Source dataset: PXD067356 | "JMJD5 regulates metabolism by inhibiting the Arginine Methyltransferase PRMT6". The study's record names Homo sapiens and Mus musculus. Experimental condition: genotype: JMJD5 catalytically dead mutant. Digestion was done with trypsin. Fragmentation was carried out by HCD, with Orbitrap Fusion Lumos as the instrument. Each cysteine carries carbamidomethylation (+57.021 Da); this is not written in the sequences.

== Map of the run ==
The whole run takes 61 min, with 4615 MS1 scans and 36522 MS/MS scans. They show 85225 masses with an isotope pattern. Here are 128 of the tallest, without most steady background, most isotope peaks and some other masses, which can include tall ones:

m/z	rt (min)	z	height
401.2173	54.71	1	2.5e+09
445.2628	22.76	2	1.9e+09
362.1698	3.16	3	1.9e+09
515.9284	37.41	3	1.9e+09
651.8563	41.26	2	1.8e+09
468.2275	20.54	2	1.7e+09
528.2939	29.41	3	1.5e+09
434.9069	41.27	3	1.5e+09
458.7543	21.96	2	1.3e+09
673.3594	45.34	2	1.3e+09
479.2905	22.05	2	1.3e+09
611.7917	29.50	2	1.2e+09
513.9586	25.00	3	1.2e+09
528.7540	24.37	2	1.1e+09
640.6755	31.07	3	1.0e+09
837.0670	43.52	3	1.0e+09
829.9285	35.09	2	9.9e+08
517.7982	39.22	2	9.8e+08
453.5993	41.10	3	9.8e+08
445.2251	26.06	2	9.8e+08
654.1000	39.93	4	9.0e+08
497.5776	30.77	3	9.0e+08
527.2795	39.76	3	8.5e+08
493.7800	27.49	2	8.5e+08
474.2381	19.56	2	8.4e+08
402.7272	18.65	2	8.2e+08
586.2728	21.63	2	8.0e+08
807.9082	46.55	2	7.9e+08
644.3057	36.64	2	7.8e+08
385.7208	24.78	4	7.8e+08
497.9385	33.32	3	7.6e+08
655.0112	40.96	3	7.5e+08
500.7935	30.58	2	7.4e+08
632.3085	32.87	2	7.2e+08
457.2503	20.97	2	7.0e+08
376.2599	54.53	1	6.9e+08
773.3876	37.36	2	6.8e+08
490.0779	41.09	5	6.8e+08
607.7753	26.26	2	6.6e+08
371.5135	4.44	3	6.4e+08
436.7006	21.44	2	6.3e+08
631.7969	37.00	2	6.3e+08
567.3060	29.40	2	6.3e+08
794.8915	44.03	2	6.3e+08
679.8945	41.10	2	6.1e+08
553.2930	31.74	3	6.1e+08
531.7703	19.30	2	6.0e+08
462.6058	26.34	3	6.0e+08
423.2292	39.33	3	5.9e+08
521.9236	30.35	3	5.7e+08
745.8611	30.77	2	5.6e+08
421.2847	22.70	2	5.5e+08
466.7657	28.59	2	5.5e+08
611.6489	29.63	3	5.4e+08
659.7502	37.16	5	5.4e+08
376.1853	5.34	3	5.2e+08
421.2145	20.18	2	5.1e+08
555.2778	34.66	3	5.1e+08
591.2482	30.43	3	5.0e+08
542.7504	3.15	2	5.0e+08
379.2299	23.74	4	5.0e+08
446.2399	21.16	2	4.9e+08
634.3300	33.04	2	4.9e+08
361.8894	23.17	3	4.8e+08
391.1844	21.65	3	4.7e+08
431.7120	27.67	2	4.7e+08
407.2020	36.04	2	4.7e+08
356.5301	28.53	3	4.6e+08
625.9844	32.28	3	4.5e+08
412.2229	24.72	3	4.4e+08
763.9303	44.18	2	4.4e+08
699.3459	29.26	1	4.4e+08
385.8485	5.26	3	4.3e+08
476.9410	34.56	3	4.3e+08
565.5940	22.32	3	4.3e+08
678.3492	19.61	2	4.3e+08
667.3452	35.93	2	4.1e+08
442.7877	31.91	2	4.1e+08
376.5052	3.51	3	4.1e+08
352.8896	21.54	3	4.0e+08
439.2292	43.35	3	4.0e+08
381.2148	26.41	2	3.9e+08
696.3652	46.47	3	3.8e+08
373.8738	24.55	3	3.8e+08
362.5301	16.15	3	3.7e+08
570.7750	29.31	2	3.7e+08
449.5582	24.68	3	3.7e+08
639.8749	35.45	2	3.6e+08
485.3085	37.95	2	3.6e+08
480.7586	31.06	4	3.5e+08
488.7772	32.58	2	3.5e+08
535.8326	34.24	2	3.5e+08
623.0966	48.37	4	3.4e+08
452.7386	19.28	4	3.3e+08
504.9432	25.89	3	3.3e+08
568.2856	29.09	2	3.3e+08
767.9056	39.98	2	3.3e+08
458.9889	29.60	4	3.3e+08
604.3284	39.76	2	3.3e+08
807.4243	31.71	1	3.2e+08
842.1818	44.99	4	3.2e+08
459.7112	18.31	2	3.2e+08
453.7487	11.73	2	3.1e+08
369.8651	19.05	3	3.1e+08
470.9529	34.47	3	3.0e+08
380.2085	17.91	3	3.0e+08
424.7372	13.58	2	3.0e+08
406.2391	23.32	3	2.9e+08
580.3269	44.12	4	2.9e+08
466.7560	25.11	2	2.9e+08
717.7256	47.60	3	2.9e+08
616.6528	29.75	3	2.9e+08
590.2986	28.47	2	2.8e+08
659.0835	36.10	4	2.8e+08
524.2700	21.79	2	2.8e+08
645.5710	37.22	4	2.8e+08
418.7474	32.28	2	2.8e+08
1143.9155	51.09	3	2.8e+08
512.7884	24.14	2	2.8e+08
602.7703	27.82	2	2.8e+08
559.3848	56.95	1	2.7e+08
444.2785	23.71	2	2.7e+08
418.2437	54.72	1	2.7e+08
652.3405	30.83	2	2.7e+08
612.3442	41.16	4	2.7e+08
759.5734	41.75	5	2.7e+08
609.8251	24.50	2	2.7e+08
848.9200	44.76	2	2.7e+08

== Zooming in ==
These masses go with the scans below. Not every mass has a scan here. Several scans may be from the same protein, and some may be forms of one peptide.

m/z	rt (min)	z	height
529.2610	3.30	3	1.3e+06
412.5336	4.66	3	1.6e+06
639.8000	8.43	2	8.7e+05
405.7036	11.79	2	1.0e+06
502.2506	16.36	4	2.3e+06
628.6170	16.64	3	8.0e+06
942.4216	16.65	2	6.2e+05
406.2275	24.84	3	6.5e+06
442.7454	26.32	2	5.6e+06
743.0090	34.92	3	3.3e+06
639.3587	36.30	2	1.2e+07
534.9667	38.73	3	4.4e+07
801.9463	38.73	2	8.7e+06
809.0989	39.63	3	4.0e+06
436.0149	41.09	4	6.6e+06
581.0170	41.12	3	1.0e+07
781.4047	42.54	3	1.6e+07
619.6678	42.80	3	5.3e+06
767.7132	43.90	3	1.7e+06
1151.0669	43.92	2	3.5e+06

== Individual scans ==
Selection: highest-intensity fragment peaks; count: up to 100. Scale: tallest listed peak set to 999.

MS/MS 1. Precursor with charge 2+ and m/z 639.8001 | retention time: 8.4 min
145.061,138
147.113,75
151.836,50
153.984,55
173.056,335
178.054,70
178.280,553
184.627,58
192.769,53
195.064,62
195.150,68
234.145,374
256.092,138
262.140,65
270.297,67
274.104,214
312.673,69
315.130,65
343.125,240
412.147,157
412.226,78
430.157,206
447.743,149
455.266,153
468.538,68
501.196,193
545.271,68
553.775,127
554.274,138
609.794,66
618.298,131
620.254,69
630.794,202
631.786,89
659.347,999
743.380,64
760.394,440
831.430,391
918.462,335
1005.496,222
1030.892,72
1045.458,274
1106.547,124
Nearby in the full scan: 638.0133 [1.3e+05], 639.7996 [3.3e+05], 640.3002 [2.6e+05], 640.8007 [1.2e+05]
Interpreted peaks: y1 = 147.113, y2 = 234.145, y6 = 659.347, y7 = 760.394, y8 = 831.430, y9 = 918.462, y10 = 1005.496, y11 = 1106.547, y11++ = 553.775, b1 = 173.056, b2 = 274.104, b6 = 620.254, b10 = 1045.458, y5-NH3 = 545.271, b2-H2O = 256.092, b3-H2O = 343.125, b4-H2O = 430.157, b5-H2O = 501.196, a1 = 145.061, precursor-H2O++ = 630.794, y11++ M+1 = 554.274
Suggested sequence: [Carbamyl]-ETSSATPGRDSK [strong, 90%]
From: AF4/FMR2 family member 4 (AFF4, Q9UHB7)

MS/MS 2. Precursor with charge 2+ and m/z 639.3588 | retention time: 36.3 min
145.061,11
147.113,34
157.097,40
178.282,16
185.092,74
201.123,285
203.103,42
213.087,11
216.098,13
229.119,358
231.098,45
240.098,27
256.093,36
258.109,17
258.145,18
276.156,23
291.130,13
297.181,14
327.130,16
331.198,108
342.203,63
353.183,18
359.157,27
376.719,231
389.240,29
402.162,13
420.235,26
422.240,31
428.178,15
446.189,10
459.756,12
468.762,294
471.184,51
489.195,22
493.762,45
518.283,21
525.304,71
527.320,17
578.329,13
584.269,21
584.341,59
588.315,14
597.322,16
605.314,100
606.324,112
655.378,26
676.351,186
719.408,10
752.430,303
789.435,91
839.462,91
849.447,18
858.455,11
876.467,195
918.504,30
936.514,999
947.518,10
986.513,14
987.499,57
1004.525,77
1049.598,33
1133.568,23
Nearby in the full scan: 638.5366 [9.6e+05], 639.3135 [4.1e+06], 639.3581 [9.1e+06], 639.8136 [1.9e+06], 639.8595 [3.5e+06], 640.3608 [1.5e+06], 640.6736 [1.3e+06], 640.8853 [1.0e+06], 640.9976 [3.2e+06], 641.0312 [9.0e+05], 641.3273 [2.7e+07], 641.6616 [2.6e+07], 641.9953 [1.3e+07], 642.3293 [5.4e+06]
Interpreted peaks: y1 = 147.113, y3 = 331.198, y5 = 527.320, y6 = 584.341, y7 = 655.378, y8 = 752.430, y8++ = 376.719, y9 = 839.462, y9++ = 420.235, y10 = 936.514, y10++ = 468.762, y11 = 1049.598, y11++ = 525.304, b2 = 229.119, b3 = 342.203, b10 = 947.518, y10-H2O = 918.504, y10-H2O++ = 459.756, a2 = 201.123, int PS-CO = 157.097, int PS = 185.092, int PSPA = 353.183, int PAGPV = 422.240
Suggested sequence: DLLPSPAGPVPSK [very strong, 99%]
From: AF4/FMR2 family member 4 (AFF4, Q9UHB7)

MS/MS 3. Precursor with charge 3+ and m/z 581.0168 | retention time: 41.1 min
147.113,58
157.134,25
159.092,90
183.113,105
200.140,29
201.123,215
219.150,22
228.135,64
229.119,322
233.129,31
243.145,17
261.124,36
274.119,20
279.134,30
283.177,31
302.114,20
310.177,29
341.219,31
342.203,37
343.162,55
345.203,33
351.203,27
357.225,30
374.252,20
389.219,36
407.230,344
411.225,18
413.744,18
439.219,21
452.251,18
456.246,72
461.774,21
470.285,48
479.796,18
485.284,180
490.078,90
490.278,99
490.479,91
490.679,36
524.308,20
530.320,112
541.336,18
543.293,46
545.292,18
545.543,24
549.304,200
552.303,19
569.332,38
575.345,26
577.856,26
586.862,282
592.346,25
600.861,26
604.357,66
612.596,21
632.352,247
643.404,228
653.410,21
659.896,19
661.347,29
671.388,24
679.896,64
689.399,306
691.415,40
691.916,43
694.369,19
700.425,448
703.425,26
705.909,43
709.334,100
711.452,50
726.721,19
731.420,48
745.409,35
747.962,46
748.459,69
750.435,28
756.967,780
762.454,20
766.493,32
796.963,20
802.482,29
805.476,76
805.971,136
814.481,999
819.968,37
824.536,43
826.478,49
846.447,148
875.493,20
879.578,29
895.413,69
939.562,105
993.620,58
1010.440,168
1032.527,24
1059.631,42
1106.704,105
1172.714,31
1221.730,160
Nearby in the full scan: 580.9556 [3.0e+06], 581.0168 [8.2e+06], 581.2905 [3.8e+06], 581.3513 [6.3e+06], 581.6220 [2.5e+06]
Interpreted peaks: y1 = 147.113, y2 = 310.177, y3 = 407.230, y5 = 592.346, y6 = 689.399, y6++ = 345.203, y7 = 802.482, y8++ = 479.796, y9 = 1059.631, y9++ = 530.320, y10 = 1172.714, y10++ = 586.862, y11++ = 643.404, y12++ = 700.425, y13++ = 756.967, y14++ = 814.481, b2 = 229.119, b3 = 342.203, b4 = 456.246, b5 = 569.332, b8 = 939.562, b8++ = 470.285, y3-H2O = 389.219, y10-H2O++ = 577.856, y12-H2O++ = 691.415, y12-NH3++ = 691.916, y13-H2O++ = 747.962, y13-NH3++ = 748.459, y14-H2O++ = 805.476, y14-NH3++ = 805.971, b4-NH3 = 439.219, b5-NH3 = 552.303, b8-NH3++ = 461.774, a2 = 201.123, a5 = 541.336, int LN-CO = 200.140, int LN = 228.135, int PY-CO = 233.129, int PY = 261.124, int PGK = 283.177, int LNL = 341.219, int DLN = 343.162, int PGKPY = 543.293
Suggested sequence: IDLNLLTRIPGKPYK [very strong, 99%]
From: AF4/FMR2 family member 4 (AFF4, Q9UHB7)
Probably co-isolated: RSIQFVDWCPTGFK (3+, m/z 580.96): y3 = 351.203, b3 = 357.225, y4 = 452.251, b4 = 485.284, y5 = 549.304, b5 = 632.352, y6 = 709.334, b6 = 731.420, b7 = 846.447, y7 = 895.413, y8 = 1010.440, b8 = 1032.527

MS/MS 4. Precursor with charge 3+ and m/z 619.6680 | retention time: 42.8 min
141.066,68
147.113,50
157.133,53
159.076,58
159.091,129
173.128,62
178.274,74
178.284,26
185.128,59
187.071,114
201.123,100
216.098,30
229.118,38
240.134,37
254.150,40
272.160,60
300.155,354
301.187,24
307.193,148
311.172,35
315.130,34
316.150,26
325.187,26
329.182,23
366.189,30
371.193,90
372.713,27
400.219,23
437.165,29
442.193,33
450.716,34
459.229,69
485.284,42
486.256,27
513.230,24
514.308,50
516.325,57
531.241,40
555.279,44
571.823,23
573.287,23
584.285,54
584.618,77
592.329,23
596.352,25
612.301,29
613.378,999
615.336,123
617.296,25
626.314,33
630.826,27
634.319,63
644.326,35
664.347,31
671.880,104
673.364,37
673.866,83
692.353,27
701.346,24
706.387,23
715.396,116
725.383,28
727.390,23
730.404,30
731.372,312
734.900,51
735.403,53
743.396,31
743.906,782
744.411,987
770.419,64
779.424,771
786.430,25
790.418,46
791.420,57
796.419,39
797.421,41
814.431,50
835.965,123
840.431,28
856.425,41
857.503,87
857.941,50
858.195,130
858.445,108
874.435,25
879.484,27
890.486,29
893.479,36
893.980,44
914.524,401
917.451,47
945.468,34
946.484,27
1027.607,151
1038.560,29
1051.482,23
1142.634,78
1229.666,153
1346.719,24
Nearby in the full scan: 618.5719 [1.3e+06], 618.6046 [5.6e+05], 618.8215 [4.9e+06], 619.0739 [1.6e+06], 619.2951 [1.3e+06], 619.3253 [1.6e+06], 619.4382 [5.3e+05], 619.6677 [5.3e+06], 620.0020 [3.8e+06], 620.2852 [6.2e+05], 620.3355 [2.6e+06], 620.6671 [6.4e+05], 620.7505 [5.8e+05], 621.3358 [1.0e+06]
Interpreted peaks: y1 = 147.113, y5 = 516.325, y6 = 613.378, y6++ = 307.193, y7++ = 372.713, y8 = 857.503, y9 = 914.524, y10 = 1027.607, y10++ = 514.308, y11 = 1142.634, y11++ = 571.823, y12 = 1229.666, y12++ = 615.336, y13++ = 671.880, y14++ = 715.396, y15++ = 743.906, y16++ = 779.424, y17++ = 835.965, y18++ = 893.479, b2 = 187.071, b3 = 300.155, b4 = 371.193, y6-NH3 = 596.352, y7-NH3 = 727.390, y14-H2O++ = 706.387, y15-H2O++ = 734.900, y16-H2O++ = 770.419, a2 = 159.076, a3 = 272.160, int IA-CO = 157.133, int SI-CO = 173.128, int IA = 185.128, int SI = 201.123, int AGS = 216.098, int DI = 229.118, int ISD = 316.150, int IAGS = 329.182, y15-H2O++ M+1 = 735.403, y15++ M+1 = 744.411, y18++ M+1 = 893.980
Suggested sequence: ADIAGSISDLGLMPGGRVK [very strong, 99%]
From: Cytoplasmic dynein 2 intermediate chain 1 (DYNC2I1, Q8WVS4)

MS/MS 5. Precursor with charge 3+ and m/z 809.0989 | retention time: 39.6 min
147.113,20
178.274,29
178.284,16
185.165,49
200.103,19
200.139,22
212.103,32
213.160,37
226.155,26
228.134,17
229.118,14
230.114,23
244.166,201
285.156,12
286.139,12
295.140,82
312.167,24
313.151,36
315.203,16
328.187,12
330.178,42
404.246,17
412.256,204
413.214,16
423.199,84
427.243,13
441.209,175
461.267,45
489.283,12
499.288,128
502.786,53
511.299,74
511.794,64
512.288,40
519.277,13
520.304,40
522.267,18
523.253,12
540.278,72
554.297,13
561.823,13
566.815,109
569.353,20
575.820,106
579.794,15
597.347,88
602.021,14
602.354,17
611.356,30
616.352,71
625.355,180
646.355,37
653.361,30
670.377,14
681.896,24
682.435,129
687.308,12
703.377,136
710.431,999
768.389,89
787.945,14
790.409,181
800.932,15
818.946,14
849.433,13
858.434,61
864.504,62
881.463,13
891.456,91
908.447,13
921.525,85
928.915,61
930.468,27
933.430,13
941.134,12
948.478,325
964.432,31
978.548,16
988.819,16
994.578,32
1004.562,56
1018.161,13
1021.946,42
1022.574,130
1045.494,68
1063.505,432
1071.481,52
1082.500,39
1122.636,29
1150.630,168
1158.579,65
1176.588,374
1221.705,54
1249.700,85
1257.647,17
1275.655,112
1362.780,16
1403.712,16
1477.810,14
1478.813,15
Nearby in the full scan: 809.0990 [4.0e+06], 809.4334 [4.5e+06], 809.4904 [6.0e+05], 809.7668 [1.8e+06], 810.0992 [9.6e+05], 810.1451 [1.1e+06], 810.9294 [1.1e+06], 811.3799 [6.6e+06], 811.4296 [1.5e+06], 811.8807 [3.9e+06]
Interpreted peaks: y1 = 147.113, y2 = 244.166, y3 = 315.203, y4 = 412.256, y5 = 499.288, y6 = 646.355, y7 = 703.377, y8 = 790.409, y9 = 891.456, y10 = 948.478, y11 = 1063.505, y12 = 1176.588, y13 = 1275.655, y14 = 1403.712, y18++ = 858.434, b2 = 200.103, b4 = 427.243, b6 = 597.347, b7 = 710.431, b8++ = 404.246, b9 = 864.504, b10 = 921.525, b10++ = 461.267, b11 = 1022.574, b11++ = 511.794, b12 = 1150.630, b12++ = 575.820, b13 = 1249.700, b13++ = 625.355, b14 = 1362.780, b14++ = 681.896, b15 = 1477.810, y2-H2O = 226.155, y10-H2O = 930.468, y11-H2O = 1045.494, y11-H2O++ = 523.253, y12-H2O = 1158.579, y12-H2O++ = 579.794, y13-H2O = 1257.647, y18-H2O++ = 849.433, b11-H2O = 1004.562, b11-H2O++ = 502.786, b12-H2O++ = 566.815, b13-H2O++ = 616.352, b19-H2O++ = 881.463, a6 = 569.353, a7 = 682.435, a11 = 994.578, a12 = 1122.636, a13 = 1221.705, int VL-CO = 185.165, int QV-CO = 200.139, int PGG = 212.103, int VL = 213.160, int QV = 228.134, int LD = 229.118, int TQ = 230.114, int LDG = 286.139, int PGGT = 313.151, int VLD = 328.187, int PGGTQ = 441.209, int PGGTQV = 540.278, b15 M+1 = 1478.813
Suggested sequence: AQARGLLPGGTQVLDGTSGFSPAPK [very strong, 99%]
From: Cyclin-L2 (CCNL2, Q96S94)

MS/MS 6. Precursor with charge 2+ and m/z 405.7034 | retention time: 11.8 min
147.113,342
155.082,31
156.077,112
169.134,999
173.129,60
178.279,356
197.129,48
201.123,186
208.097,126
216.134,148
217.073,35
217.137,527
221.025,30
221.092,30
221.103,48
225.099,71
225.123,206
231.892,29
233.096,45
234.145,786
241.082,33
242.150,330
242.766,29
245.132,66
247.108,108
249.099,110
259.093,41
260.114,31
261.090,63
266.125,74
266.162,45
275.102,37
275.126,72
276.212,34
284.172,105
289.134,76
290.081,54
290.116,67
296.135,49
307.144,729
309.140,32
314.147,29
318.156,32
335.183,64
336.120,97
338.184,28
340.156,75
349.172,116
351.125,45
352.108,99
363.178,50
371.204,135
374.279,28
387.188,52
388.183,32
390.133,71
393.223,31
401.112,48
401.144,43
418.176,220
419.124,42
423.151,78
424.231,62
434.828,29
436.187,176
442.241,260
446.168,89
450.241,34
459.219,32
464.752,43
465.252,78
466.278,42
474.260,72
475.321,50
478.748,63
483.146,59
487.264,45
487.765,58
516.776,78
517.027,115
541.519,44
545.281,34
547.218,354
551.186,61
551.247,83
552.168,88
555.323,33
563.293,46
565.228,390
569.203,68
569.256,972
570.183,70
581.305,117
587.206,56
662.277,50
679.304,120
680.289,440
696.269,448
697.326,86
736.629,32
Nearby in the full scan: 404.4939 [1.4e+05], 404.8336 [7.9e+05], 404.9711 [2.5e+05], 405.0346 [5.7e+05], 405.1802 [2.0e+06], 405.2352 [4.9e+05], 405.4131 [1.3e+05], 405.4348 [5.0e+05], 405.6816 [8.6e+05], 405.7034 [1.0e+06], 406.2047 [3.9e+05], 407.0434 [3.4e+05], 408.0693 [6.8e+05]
Interpreted peaks: y1 = 147.113, y2 = 234.145, y3 = 349.172, y5 = 569.256, b2 = 242.150, y2-H2O = 216.134, y5-H2O = 551.247, y6-H2O = 679.304, y6-NH3 = 680.289, y6-H2O++ = 340.156, b2-NH3 = 225.123, b3-NH3 = 388.183, int YGD = 336.120, int YGDS = 423.151
Suggested sequence: LQYGDSK [very strong, 98%]
From: Cytoplasmic dynein 2 intermediate chain 1 (DYNC2I1, Q8WVS4)

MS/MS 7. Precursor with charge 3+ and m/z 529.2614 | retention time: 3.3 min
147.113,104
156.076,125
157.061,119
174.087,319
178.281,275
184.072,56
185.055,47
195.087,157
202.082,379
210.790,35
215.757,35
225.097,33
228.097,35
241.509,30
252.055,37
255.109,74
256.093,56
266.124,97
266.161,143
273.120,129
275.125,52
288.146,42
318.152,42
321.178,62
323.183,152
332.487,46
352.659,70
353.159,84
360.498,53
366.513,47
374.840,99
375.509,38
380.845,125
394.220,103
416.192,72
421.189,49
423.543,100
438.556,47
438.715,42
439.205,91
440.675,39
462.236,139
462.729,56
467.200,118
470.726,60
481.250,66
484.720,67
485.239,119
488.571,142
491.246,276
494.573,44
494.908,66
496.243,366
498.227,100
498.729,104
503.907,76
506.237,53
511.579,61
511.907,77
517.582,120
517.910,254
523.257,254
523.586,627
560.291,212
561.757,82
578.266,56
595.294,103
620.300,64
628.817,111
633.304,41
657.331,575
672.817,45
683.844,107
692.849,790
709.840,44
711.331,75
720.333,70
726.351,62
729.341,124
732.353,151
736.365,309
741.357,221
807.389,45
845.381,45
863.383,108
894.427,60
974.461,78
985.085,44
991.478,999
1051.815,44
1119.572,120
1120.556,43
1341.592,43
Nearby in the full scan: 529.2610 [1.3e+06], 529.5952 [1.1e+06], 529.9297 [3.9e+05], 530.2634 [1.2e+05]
Interpreted peaks: y1 = 147.113, y3 = 321.178, y7 = 807.389, y8 = 894.427, y9 = 991.478, y9++ = 496.243, y10 = 1119.572, y10++ = 560.291, y11++ = 628.817, y12++ = 657.331, y12+++ = 438.556, y13++ = 692.849, y13+++ = 462.236, y14++ = 736.365, y14+++ = 491.246, b2 = 202.082, b3 = 273.120, b5 = 467.200, b6 = 595.294, b12++ = 633.304, b14++ = 720.333, y8-H2O++ = 438.715, y8-NH3++ = 439.205, y9-NH3 = 974.461, y13-H2O++ = 683.844, b2-H2O = 184.072, b2-NH3 = 185.055, b3-H2O = 255.109, b3-NH3 = 256.093, b5-H2O++ = 225.097, b6-NH3 = 578.266, b14-H2O++ = 711.331, a2 = 174.087, precursor-H2O+++ = 523.257, precursor-NH3+++ = 523.586, int GH = 195.087, int AGH = 266.124, int HK = 266.161, int GHK = 323.183, int SAGH = 353.159, int AGHK = 394.220
Suggested sequence: NSAGHKPSSNRESSK [very strong, 99%]
From: AF4/FMR2 family member 4 (AFF4, Q9UHB7)

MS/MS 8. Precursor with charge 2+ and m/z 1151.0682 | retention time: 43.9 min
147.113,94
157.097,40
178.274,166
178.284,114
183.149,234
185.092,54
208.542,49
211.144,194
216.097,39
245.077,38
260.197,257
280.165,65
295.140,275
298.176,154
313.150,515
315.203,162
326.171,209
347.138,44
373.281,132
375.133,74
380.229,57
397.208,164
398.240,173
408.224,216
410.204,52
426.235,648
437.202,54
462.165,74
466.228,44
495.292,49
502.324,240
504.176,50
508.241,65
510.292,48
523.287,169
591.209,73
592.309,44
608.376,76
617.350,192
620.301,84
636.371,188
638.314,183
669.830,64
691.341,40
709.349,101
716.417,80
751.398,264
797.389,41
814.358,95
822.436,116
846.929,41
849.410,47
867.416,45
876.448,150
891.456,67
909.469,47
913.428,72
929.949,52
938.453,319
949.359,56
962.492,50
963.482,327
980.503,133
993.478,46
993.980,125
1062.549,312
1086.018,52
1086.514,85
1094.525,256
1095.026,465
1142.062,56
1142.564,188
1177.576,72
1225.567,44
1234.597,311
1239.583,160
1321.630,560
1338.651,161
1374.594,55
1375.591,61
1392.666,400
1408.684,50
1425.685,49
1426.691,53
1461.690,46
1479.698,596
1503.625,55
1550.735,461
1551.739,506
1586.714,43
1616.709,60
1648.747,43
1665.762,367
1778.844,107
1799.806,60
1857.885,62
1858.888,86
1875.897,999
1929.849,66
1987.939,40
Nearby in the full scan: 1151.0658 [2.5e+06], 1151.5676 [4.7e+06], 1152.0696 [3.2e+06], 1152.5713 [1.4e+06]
Interpreted peaks: y1 = 147.113, y2 = 260.197, y3 = 373.281, y4 = 502.324, y5 = 617.350, y6 = 716.417, y7 = 876.448, y8 = 963.482, y9 = 1062.549, y10 = 1177.576, y11 = 1234.597, y12 = 1321.630, y13 = 1392.666, y14 = 1479.698, y15 = 1550.735, y16 = 1665.762, y17 = 1778.844, y18 = 1875.897, y18++ = 938.453, y21++ = 1094.525, b2 = 211.144, b3 = 298.176, b4 = 426.235, b5 = 523.287, b6 = 636.371, b7 = 751.398, b8 = 822.436, b9 = 909.469, b10 = 980.503, b13 = 1239.583, b14 = 1338.651, b15 = 1425.685, b18 = 1799.806, y14-H2O = 1461.690, y16-NH3 = 1648.747, y18-H2O = 1857.885, y18-NH3 = 1858.888, y19-H2O++ = 993.478, y21-NH3++ = 1086.018, b3-H2O = 280.165, b4-H2O = 408.224, b9-H2O = 891.456, b10-H2O = 962.492, a2 = 183.149, a4 = 398.240, a5 = 495.292, a6 = 608.376, precursor-H2O++ = 1142.062, int PS-CO = 157.097, int PS = 185.092, int SQ = 216.097, int DE = 245.077, int PSQ-H2O = 295.140, int PSQ = 313.150, int PLD = 326.171, int VSC = 347.138, int CVD = 375.133, int PLDA = 397.208, int PSQP = 410.204, int DVSC = 462.165, int CVDE = 504.176, int PSQPLD = 638.314, y21-NH3++ M+1 = 1086.514, y21++ M+1 = 1095.026, b15 M+1 = 1426.691, y15 M+1 = 1551.739
Suggested sequence: IPSQPLDASASGDVSCVDEILK [very strong, 99%]
From: AF4/FMR2 family member 4 (AFF4, Q9UHB7)

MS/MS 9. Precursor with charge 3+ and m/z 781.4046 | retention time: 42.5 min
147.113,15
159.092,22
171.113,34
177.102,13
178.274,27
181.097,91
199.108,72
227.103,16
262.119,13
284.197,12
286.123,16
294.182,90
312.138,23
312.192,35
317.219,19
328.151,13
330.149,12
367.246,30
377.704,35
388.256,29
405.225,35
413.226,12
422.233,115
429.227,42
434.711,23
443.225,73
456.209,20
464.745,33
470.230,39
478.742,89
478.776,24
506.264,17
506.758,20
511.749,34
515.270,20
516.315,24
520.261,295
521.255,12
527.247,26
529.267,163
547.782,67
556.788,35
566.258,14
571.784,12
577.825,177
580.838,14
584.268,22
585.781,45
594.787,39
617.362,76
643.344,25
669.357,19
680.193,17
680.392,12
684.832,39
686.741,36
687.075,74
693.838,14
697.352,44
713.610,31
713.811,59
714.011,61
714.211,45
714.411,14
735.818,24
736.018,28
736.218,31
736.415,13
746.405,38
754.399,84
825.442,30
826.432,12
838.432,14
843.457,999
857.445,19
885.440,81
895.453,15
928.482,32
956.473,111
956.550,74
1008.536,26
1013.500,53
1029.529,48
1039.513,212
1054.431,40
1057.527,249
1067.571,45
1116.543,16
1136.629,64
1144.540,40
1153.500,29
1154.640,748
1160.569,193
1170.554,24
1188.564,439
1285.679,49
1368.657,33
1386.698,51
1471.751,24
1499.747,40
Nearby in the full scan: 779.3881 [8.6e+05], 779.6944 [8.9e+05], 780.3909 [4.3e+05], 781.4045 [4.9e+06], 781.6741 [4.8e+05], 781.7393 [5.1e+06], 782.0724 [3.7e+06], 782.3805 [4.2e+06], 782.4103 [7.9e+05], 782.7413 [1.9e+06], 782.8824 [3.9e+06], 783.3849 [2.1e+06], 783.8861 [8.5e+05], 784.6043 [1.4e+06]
Interpreted peaks: y1 = 147.113, y3 = 317.219, y4 = 388.256, y5 = 516.315, y6 = 617.362, y7 = 746.405, y8 = 843.457, y8++ = 422.233, y9 = 956.550, y9++ = 478.776, y11 = 1154.640, y11++ = 577.825, y12 = 1285.679, y12++ = 643.344, y17++ = 895.453, b3 = 367.246, b6 = 754.399, b6++ = 377.704, b7 = 885.440, b7++ = 443.225, b8 = 956.473, b8++ = 478.742, b9 = 1057.527, b9++ = 529.267, b10 = 1188.564, b10++ = 594.787, b12++ = 693.838, b13 = 1499.747, b18++ = 1013.500, y8-H2O = 825.442, y8-NH3 = 826.432, y8-H2O++ = 413.226, y11-H2O = 1136.629, b7-NH3++ = 434.711, b8-NH3++ = 470.230, b9-H2O = 1039.513, b9-H2O++ = 520.261, b10-H2O = 1170.554, b10-H2O++ = 585.781, b12-H2O = 1368.657, b12-H2O++ = 684.832, a7 = 857.445, a8 = 928.482, a9 = 1029.529, a10 = 1160.569, a13 = 1471.751, int GI = 171.113, int PT-H2O = 181.097, int PT = 199.108, int PE = 227.103, int PTL-H2O = 294.182, int TMP-H2O = 312.138, int PTL = 312.192, int PET = 328.151, int TMP = 330.149, int PETQ = 456.209, int PETQA = 527.247, int PETQAG = 584.268, imm W = 159.092
Suggested sequence: PLRWSNMATMPTLPETQAGIK [very strong, 99%]
From: RalA-binding protein 1 (RALBP1, Q15311)

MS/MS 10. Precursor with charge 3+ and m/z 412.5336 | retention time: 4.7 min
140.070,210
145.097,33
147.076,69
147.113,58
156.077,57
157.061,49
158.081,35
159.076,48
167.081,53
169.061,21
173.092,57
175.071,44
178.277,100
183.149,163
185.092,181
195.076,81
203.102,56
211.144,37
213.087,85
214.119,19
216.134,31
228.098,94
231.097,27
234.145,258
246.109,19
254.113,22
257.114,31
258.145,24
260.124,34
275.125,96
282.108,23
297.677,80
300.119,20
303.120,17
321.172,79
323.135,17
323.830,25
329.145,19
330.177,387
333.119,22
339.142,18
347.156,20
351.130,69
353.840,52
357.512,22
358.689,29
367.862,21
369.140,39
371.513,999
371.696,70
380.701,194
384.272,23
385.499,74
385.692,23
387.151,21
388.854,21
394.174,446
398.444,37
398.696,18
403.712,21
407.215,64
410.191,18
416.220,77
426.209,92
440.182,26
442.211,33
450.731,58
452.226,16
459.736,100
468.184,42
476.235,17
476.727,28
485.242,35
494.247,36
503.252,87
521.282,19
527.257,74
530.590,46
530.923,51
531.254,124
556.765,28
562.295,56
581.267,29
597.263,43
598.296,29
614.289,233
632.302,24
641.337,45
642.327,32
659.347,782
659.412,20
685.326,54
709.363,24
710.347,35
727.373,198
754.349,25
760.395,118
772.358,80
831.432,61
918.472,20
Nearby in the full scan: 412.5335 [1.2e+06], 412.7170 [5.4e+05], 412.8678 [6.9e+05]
Relative to scan 1, this peptide measures about 43.01 Da lighter. The peaks in common include that scan's y1, y2, y6, y7, y8 and y9. Shifted by that mass: scan 1's b2 to 231.097.
Interpreted peaks: y1 = 147.113, y2 = 234.145, y5 = 562.295, y6 = 659.347, y6++ = 330.177, y7 = 760.395, y7++ = 380.701, y8 = 831.432, y8++ = 416.220, y9 = 918.472, y9++ = 459.736, y10++ = 503.252, b2 = 231.097, y2-H2O = 216.134, y6-H2O = 641.337, y6-NH3 = 642.327, y6-H2O++ = 321.172, y7-H2O++ = 371.696, y8-H2O++ = 407.215, y9-H2O++ = 450.731, y10-H2O++ = 494.247, b2-H2O = 213.087, b3-H2O = 300.119, b4-H2O = 387.151, a2 = 203.102, int SSA-H2O = 228.098, int SSA = 246.109, int SAT = 260.124, int TSSA = 347.156, int PGRD = 426.209
Suggested sequence: ETSSATPGRDSK [very strong, 99%]
From: AF4/FMR2 family member 4 (AFF4, Q9UHB7)

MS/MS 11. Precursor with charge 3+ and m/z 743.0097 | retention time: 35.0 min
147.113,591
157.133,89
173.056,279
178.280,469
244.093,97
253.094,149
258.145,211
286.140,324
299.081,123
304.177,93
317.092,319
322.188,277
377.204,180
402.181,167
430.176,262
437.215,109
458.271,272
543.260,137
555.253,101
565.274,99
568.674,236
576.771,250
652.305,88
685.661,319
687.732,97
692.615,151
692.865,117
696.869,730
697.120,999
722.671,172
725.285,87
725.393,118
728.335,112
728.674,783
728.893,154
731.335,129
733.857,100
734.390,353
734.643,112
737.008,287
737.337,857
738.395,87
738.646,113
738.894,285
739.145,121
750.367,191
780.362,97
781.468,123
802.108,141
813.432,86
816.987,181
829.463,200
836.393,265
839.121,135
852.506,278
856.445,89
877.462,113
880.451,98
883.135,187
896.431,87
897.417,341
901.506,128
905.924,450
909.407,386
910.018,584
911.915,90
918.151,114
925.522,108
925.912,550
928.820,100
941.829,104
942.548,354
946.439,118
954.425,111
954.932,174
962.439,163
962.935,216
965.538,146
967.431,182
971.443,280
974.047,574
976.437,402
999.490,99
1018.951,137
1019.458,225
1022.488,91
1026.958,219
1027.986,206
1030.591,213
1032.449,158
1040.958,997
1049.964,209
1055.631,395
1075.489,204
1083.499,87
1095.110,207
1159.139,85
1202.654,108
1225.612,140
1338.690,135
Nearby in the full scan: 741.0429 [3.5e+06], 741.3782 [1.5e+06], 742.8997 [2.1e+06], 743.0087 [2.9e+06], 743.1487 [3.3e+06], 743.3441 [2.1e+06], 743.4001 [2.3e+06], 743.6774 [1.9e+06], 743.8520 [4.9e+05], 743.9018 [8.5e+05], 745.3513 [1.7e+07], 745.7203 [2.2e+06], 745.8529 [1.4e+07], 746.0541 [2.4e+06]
Interpreted peaks: y1 = 147.113, y3 = 377.204, y10++ = 576.771, y15++ = 905.924, y16++ = 971.443, y17++ = 1027.986, y17+++ = 685.661, b1 = 173.056, b2 = 286.140, b7 = 946.439, b8 = 1075.489, b15++ = 925.912, b16++ = 976.437, b17++ = 1040.958, y15-NH3++ = 897.417, y16-H2O++ = 962.439, y16-NH3++ = 962.935, b16-H2O++ = 967.431, b17-NH3++ = 1032.449, a2 = 258.145, precursor-H2O+++ = 737.008, precursor-NH3+++ = 737.337
Suggested sequence: [Carbamyl]-ELMPRFEEACGRTTETEK [weak, 40%]
From: RalA-binding protein 1 (RALBP1, Q15311), if the peptide is right

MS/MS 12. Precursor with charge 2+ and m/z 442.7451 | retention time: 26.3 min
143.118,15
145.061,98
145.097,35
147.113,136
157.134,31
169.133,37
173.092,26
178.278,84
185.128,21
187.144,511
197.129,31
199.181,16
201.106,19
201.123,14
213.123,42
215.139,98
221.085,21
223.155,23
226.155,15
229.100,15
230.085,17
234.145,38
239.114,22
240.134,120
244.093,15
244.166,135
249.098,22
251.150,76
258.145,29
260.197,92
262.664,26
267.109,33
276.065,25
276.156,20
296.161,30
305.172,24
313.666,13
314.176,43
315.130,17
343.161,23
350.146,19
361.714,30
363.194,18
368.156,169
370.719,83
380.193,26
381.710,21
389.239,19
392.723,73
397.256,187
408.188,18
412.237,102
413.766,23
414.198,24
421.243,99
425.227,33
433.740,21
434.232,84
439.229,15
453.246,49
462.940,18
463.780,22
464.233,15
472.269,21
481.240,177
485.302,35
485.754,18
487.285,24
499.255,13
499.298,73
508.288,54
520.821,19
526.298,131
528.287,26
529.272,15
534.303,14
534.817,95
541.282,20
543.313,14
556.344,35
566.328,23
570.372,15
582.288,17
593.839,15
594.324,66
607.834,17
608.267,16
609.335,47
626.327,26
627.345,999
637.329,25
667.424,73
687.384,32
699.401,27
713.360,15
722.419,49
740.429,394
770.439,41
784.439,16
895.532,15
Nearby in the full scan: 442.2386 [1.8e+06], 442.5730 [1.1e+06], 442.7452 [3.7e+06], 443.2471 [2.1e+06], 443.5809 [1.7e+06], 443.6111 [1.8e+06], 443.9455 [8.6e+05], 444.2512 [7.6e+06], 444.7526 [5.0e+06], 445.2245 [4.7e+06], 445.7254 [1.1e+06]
Interpreted peaks: y1 = 147.113, y2 = 260.197, y3 = 397.256, y4 = 526.298, y5 = 627.345, y5++ = 314.176, y6 = 740.429, y6++ = 370.719, b1 = 145.061, b2 = 258.145, y4-H2O = 508.288, y5-H2O = 609.335, y5-H2O++ = 305.172, y6-H2O = 722.419, y6-H2O++ = 361.714, b2-H2O = 240.134, precursor-H2O++ = 433.740, precursor-NH3++ = 434.232, int LT-CO = 187.144, int LT-H2O = 197.129, int LT = 215.139, int HL-CO = 223.155, int EH-CO = 239.114, int EH-H2O = 249.098, int HL = 251.150, int EH = 267.109, int TEH-H2O = 350.146, int TEH = 368.156, int EHL = 380.193, int LTEH = 481.240
Suggested sequence: [Carbamyl]-TLTEHLK [strong, 85%]
From: AF4/FMR2 family member 4 (AFF4, Q9UHB7)

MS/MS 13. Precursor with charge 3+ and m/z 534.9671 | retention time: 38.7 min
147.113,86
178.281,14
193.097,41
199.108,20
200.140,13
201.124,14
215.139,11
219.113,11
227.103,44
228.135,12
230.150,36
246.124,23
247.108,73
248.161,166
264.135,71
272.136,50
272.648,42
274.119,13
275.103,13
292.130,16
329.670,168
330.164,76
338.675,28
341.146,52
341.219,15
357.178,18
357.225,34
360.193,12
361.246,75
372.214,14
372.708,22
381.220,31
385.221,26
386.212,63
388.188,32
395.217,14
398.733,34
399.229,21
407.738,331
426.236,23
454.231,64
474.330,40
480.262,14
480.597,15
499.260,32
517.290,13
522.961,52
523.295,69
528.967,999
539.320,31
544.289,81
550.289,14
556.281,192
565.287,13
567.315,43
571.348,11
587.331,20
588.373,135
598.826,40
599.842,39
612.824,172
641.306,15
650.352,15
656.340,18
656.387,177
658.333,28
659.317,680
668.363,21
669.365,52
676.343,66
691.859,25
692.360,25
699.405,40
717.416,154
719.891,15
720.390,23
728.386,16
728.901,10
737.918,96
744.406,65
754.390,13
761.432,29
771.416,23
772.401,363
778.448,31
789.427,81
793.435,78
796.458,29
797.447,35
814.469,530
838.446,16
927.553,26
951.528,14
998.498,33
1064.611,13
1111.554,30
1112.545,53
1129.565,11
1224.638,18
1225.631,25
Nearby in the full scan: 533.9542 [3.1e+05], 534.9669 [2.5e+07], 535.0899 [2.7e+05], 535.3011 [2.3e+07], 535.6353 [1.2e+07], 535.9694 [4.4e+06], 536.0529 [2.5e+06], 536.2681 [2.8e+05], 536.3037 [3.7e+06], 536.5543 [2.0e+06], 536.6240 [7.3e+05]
Interpreted peaks: y1 = 147.113, y2 = 248.161, y3 = 361.246, y4 = 474.330, y5 = 588.373, y6 = 717.416, y7 = 814.469, y7++ = 407.738, y8 = 927.553, y10++ = 599.842, y11++ = 656.387, y12++ = 737.918, b2 = 292.130, b5 = 676.343, b5++ = 338.675, b6 = 789.427, b6++ = 395.217, b9 = 1129.565, b9++ = 565.287, b12++ = 728.901, y2-H2O = 230.150, y5-NH3 = 571.348, y6-H2O = 699.405, y7-H2O = 796.458, y7-NH3 = 797.447, y7-H2O++ = 398.733, y7-NH3++ = 399.229, b2-H2O = 274.119, b2-NH3 = 275.103, b3-NH3 = 388.188, b4-NH3 = 544.289, b4-NH3++ = 272.648, b5-H2O = 658.333, b5-NH3 = 659.317, b5-H2O++ = 329.670, b5-NH3++ = 330.164, b6-H2O = 771.416, b6-NH3 = 772.401, b6-H2O++ = 386.212, b8-NH3 = 998.498, b8-H2O++ = 499.260, b9-H2O = 1111.554, b9-NH3 = 1112.545, b9-H2O++ = 556.281, b10-H2O = 1224.638, b10-NH3 = 1225.631, b10-H2O++ = 612.824, b11-H2O++ = 669.365, b12-H2O++ = 719.891, a2 = 264.135, a6 = 761.432, precursor-H2O+++ = 528.967, int PE-CO = 199.108, int NL-CO = 200.140, int LT = 215.139, int PE = 227.103, int NL = 228.135, int RD = 272.136, int PEN = 341.146, int NLL = 341.219, int ENL = 357.178, int LRD = 385.221, int LPEN = 454.231, int PENLL = 567.315, int PENLLT = 668.363, b12-H2O++ M+1 = 720.390
Suggested sequence: QYLRDLPENLLTK [very strong, 99%]
From: RalA-binding protein 1 (RALBP1, Q15311)

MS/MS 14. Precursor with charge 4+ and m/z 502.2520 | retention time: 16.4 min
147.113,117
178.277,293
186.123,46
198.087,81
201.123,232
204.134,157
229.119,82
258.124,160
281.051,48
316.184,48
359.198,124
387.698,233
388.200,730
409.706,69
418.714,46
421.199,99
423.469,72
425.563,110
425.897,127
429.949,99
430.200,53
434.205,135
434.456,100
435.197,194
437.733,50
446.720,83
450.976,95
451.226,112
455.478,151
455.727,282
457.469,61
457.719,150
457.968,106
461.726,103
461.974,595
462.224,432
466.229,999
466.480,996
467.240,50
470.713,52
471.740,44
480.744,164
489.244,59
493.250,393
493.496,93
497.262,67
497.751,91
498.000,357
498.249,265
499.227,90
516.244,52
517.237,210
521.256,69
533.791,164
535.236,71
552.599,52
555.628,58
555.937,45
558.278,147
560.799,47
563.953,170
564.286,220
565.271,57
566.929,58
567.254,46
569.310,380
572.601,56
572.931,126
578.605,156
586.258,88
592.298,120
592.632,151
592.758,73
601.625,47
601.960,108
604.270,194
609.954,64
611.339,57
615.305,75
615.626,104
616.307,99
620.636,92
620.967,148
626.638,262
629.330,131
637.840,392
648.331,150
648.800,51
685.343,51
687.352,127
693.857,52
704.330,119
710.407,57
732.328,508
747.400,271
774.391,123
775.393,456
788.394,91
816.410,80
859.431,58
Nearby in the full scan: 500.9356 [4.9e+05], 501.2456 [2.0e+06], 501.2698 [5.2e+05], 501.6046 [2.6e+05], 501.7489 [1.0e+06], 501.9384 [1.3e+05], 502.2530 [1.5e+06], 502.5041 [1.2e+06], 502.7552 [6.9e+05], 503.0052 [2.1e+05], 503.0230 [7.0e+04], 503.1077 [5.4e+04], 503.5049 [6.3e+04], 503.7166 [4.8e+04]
Interpreted peaks: y1 = 147.113, y2 = 204.134, y5 = 611.339, y6 = 710.407, y9++ = 533.791, y10++ = 569.310, y11++ = 637.840, y11+++ = 425.563, y13+++ = 497.262, b4 = 430.200, b5 = 517.237, b6 = 604.270, b7 = 732.328, b8++ = 435.197, b9++ = 470.713, b10++ = 535.236, b12++ = 648.800, b15+++ = 555.937, b16+++ = 601.625, b17+++ = 620.636, y2-H2O = 186.123, y10-NH3++ = 560.799, y11-NH3++ = 629.330, y16-NH3++ = 859.431, b5-H2O = 499.227, b6-H2O = 586.258, a5 = 489.244, a7 = 704.330, precursor-H2O++++ = 497.751, precursor-NH3++++ = 498.000, y11+++ M+1 = 425.897, precursor-NH3++++ M+1 = 498.249, b17+++ M+1 = 620.967
Suggested sequence: RDGTSSQHAENLVRNHGK [very strong, 99%]
From: Cytoplasmic dynein 2 intermediate chain 1 (DYNC2I1, Q8WVS4)

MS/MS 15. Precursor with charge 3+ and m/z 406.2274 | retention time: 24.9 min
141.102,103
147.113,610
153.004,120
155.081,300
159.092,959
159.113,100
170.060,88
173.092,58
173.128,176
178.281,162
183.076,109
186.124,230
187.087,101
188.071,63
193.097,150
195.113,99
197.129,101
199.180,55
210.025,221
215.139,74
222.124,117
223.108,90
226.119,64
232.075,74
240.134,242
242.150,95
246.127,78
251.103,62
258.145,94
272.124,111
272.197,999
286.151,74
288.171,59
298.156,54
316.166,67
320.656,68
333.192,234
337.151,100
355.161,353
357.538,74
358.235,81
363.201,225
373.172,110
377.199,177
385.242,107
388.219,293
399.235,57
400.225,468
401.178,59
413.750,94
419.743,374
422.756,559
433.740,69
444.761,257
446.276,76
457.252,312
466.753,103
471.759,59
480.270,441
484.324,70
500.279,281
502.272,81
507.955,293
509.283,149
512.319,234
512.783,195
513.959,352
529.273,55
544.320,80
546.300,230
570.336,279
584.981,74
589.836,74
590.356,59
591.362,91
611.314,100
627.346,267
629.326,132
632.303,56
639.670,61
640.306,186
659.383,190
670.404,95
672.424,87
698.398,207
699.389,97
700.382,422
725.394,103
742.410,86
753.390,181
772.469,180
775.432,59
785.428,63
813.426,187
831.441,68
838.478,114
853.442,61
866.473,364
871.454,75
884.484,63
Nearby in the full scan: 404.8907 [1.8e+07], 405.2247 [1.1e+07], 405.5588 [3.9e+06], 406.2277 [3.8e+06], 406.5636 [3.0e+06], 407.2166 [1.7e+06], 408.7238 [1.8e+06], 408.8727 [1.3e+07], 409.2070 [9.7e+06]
Interpreted peaks: y1 = 147.113, y2 = 333.192, y3 = 446.276, y5++ = 358.235, y6++ = 422.756, y7++ = 480.270, y8++ = 544.320, b2 = 258.145, b3 = 373.172, b7 = 884.484, y2-NH3 = 316.166, y6-H2O++ = 413.750, y7-NH3++ = 471.759, b2-H2O = 240.134, b3-H2O = 355.161, b5-H2O = 640.306, b5-H2O++ = 320.656, b6-H2O = 753.390, b6-H2O++ = 377.199, b7-H2O = 866.473, b7-H2O++ = 433.740, precursor-H2O+++ = 400.225, int ERI = 399.235, int DER = 401.178, int ERIL = 512.319, int KDER = 529.273, imm W = 159.092
Suggested sequence: EKDERILWK [very strong, 99%]
From: Translocon-associated protein subunit gamma (SSR3, Q9UNL2)

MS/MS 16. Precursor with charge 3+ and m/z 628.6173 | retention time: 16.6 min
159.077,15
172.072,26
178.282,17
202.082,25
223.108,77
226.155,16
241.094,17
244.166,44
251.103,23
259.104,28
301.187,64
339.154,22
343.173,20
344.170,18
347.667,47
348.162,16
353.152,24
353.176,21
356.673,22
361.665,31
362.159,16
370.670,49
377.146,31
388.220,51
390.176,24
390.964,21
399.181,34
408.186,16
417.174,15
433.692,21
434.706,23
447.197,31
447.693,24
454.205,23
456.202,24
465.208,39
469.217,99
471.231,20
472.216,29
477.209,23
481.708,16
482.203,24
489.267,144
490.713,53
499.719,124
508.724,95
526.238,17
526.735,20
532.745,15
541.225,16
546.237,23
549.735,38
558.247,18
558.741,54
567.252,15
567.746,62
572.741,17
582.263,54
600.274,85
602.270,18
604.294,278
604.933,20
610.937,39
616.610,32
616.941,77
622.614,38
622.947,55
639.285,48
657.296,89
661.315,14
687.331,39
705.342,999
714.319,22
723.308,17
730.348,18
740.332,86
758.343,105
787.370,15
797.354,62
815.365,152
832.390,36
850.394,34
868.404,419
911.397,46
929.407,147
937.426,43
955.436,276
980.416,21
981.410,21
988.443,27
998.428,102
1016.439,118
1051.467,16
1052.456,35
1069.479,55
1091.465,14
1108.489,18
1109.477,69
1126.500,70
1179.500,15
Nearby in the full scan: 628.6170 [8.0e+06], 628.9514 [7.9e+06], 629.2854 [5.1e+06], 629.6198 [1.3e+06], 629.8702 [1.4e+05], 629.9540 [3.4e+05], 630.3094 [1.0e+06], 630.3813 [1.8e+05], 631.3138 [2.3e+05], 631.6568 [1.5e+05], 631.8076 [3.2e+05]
Interpreted peaks: y2 = 244.166, y3 = 301.187, y4 = 388.220, y5 = 489.267, y6 = 604.294, y7 = 705.342, y7++ = 353.176, y8 = 868.404, y8++ = 434.706, y9 = 955.436, y10 = 1069.479, y11 = 1126.500, b3 = 343.173, b4 = 472.216, b5 = 600.274, b6 = 657.296, b7 = 758.343, b8 = 815.365, b8++ = 408.186, b9 = 929.407, b9++ = 465.208, b10 = 1016.439, b10++ = 508.724, b11 = 1179.500, y2-H2O = 226.155, y7-H2O = 687.331, y7-H2O++ = 344.170, y8-H2O = 850.394, y9-H2O = 937.426, y9-H2O++ = 469.217, y10-H2O = 1051.467, y10-NH3 = 1052.456, y10-H2O++ = 526.238, y10-NH3++ = 526.735, y11-H2O = 1108.489, y11-NH3 = 1109.477, b4-H2O = 454.205, b5-H2O = 582.263, b6-H2O = 639.285, b7-H2O = 740.332, b7-H2O++ = 370.670, b8-H2O = 797.354, b8-H2O++ = 399.181, b9-H2O = 911.397, b9-H2O++ = 456.202, b10-H2O = 998.428, b10-H2O++ = 499.719, a2 = 159.077, a7 = 730.348, a8 = 787.370, a10 = 988.443, precursor-H2O+++ = 622.614, precursor-NH3+++ = 622.947, int GN = 172.072, int NS = 202.082, int SY-CO = 223.108, int GNS-H2O = 241.094, int SY = 251.103, int GNS = 259.104, int GREQ = 471.231
Suggested sequence: EGREQGTGNSYTDTSGPK [very strong, 99%]
From: AF4/FMR2 family member 4 (AFF4, Q9UHB7)

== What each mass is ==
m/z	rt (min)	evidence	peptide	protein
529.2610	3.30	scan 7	NSAGHKPSSNRESSK	AFF4
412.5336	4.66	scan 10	ETSSATPGRDSK	AFF4
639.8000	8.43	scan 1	[Carbamyl]-ETSSATPGRDSK	AFF4
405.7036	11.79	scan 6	LQYGDSK	DYNC2I1
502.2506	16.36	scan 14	RDGTSSQHAENLVRNHGK	DYNC2I1
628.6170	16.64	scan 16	EGREQGTGNSYTDTSGPK	AFF4
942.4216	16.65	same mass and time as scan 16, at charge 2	EGREQGTGNSYTDTSGPK	AFF4
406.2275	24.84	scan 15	EKDERILWK	SSR3
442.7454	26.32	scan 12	[Carbamyl]-TLTEHLK	AFF4
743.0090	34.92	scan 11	[Carbamyl]-ELMPRFEEACGRTTETEK (only a guess)	RALBP1, if the peptide is right
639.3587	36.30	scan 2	DLLPSPAGPVPSK	AFF4
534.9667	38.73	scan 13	QYLRDLPENLLTK	RALBP1
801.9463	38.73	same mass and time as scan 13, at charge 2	QYLRDLPENLLTK	RALBP1
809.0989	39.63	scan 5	AQARGLLPGGTQVLDGTSGFSPAPK	CCNL2
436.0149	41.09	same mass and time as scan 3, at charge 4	IDLNLLTRIPGKPYK	AFF4
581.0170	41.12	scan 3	IDLNLLTRIPGKPYK	AFF4
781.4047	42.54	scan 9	PLRWSNMATMPTLPETQAGIK	RALBP1
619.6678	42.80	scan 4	ADIAGSISDLGLMPGGRVK	DYNC2I1
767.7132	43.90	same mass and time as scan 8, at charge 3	IPSQPLDASASGDVSCVDEILK	AFF4
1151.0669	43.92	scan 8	IPSQPLDASASGDVSCVDEILK	AFF4

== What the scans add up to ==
- Scans 1, 2, 3, 7, 8, 10, 12 and 16: 7 peptides of AF4/FMR2 family member 4 (AFF4, Q9UHB7). These scans cover residues 300-321, 505-534, 718-732, 788-802, 810-822 and 1027-1033 of its 1163 residues.
- Scans 4, 6 and 14: 3 peptides of Cytoplasmic dynein 2 intermediate chain 1 (DYNC2I1, Q8WVS4). These scans cover residues 192-198, 306-323 and 819-837 of its 1066 residues.
- Scans 9 and 13: 2 peptides of RalA-binding protein 1 (RALBP1, Q15311). These scans cover residues 269-281 and 379-399 of its 655 residues. Scan 11 may belong here too.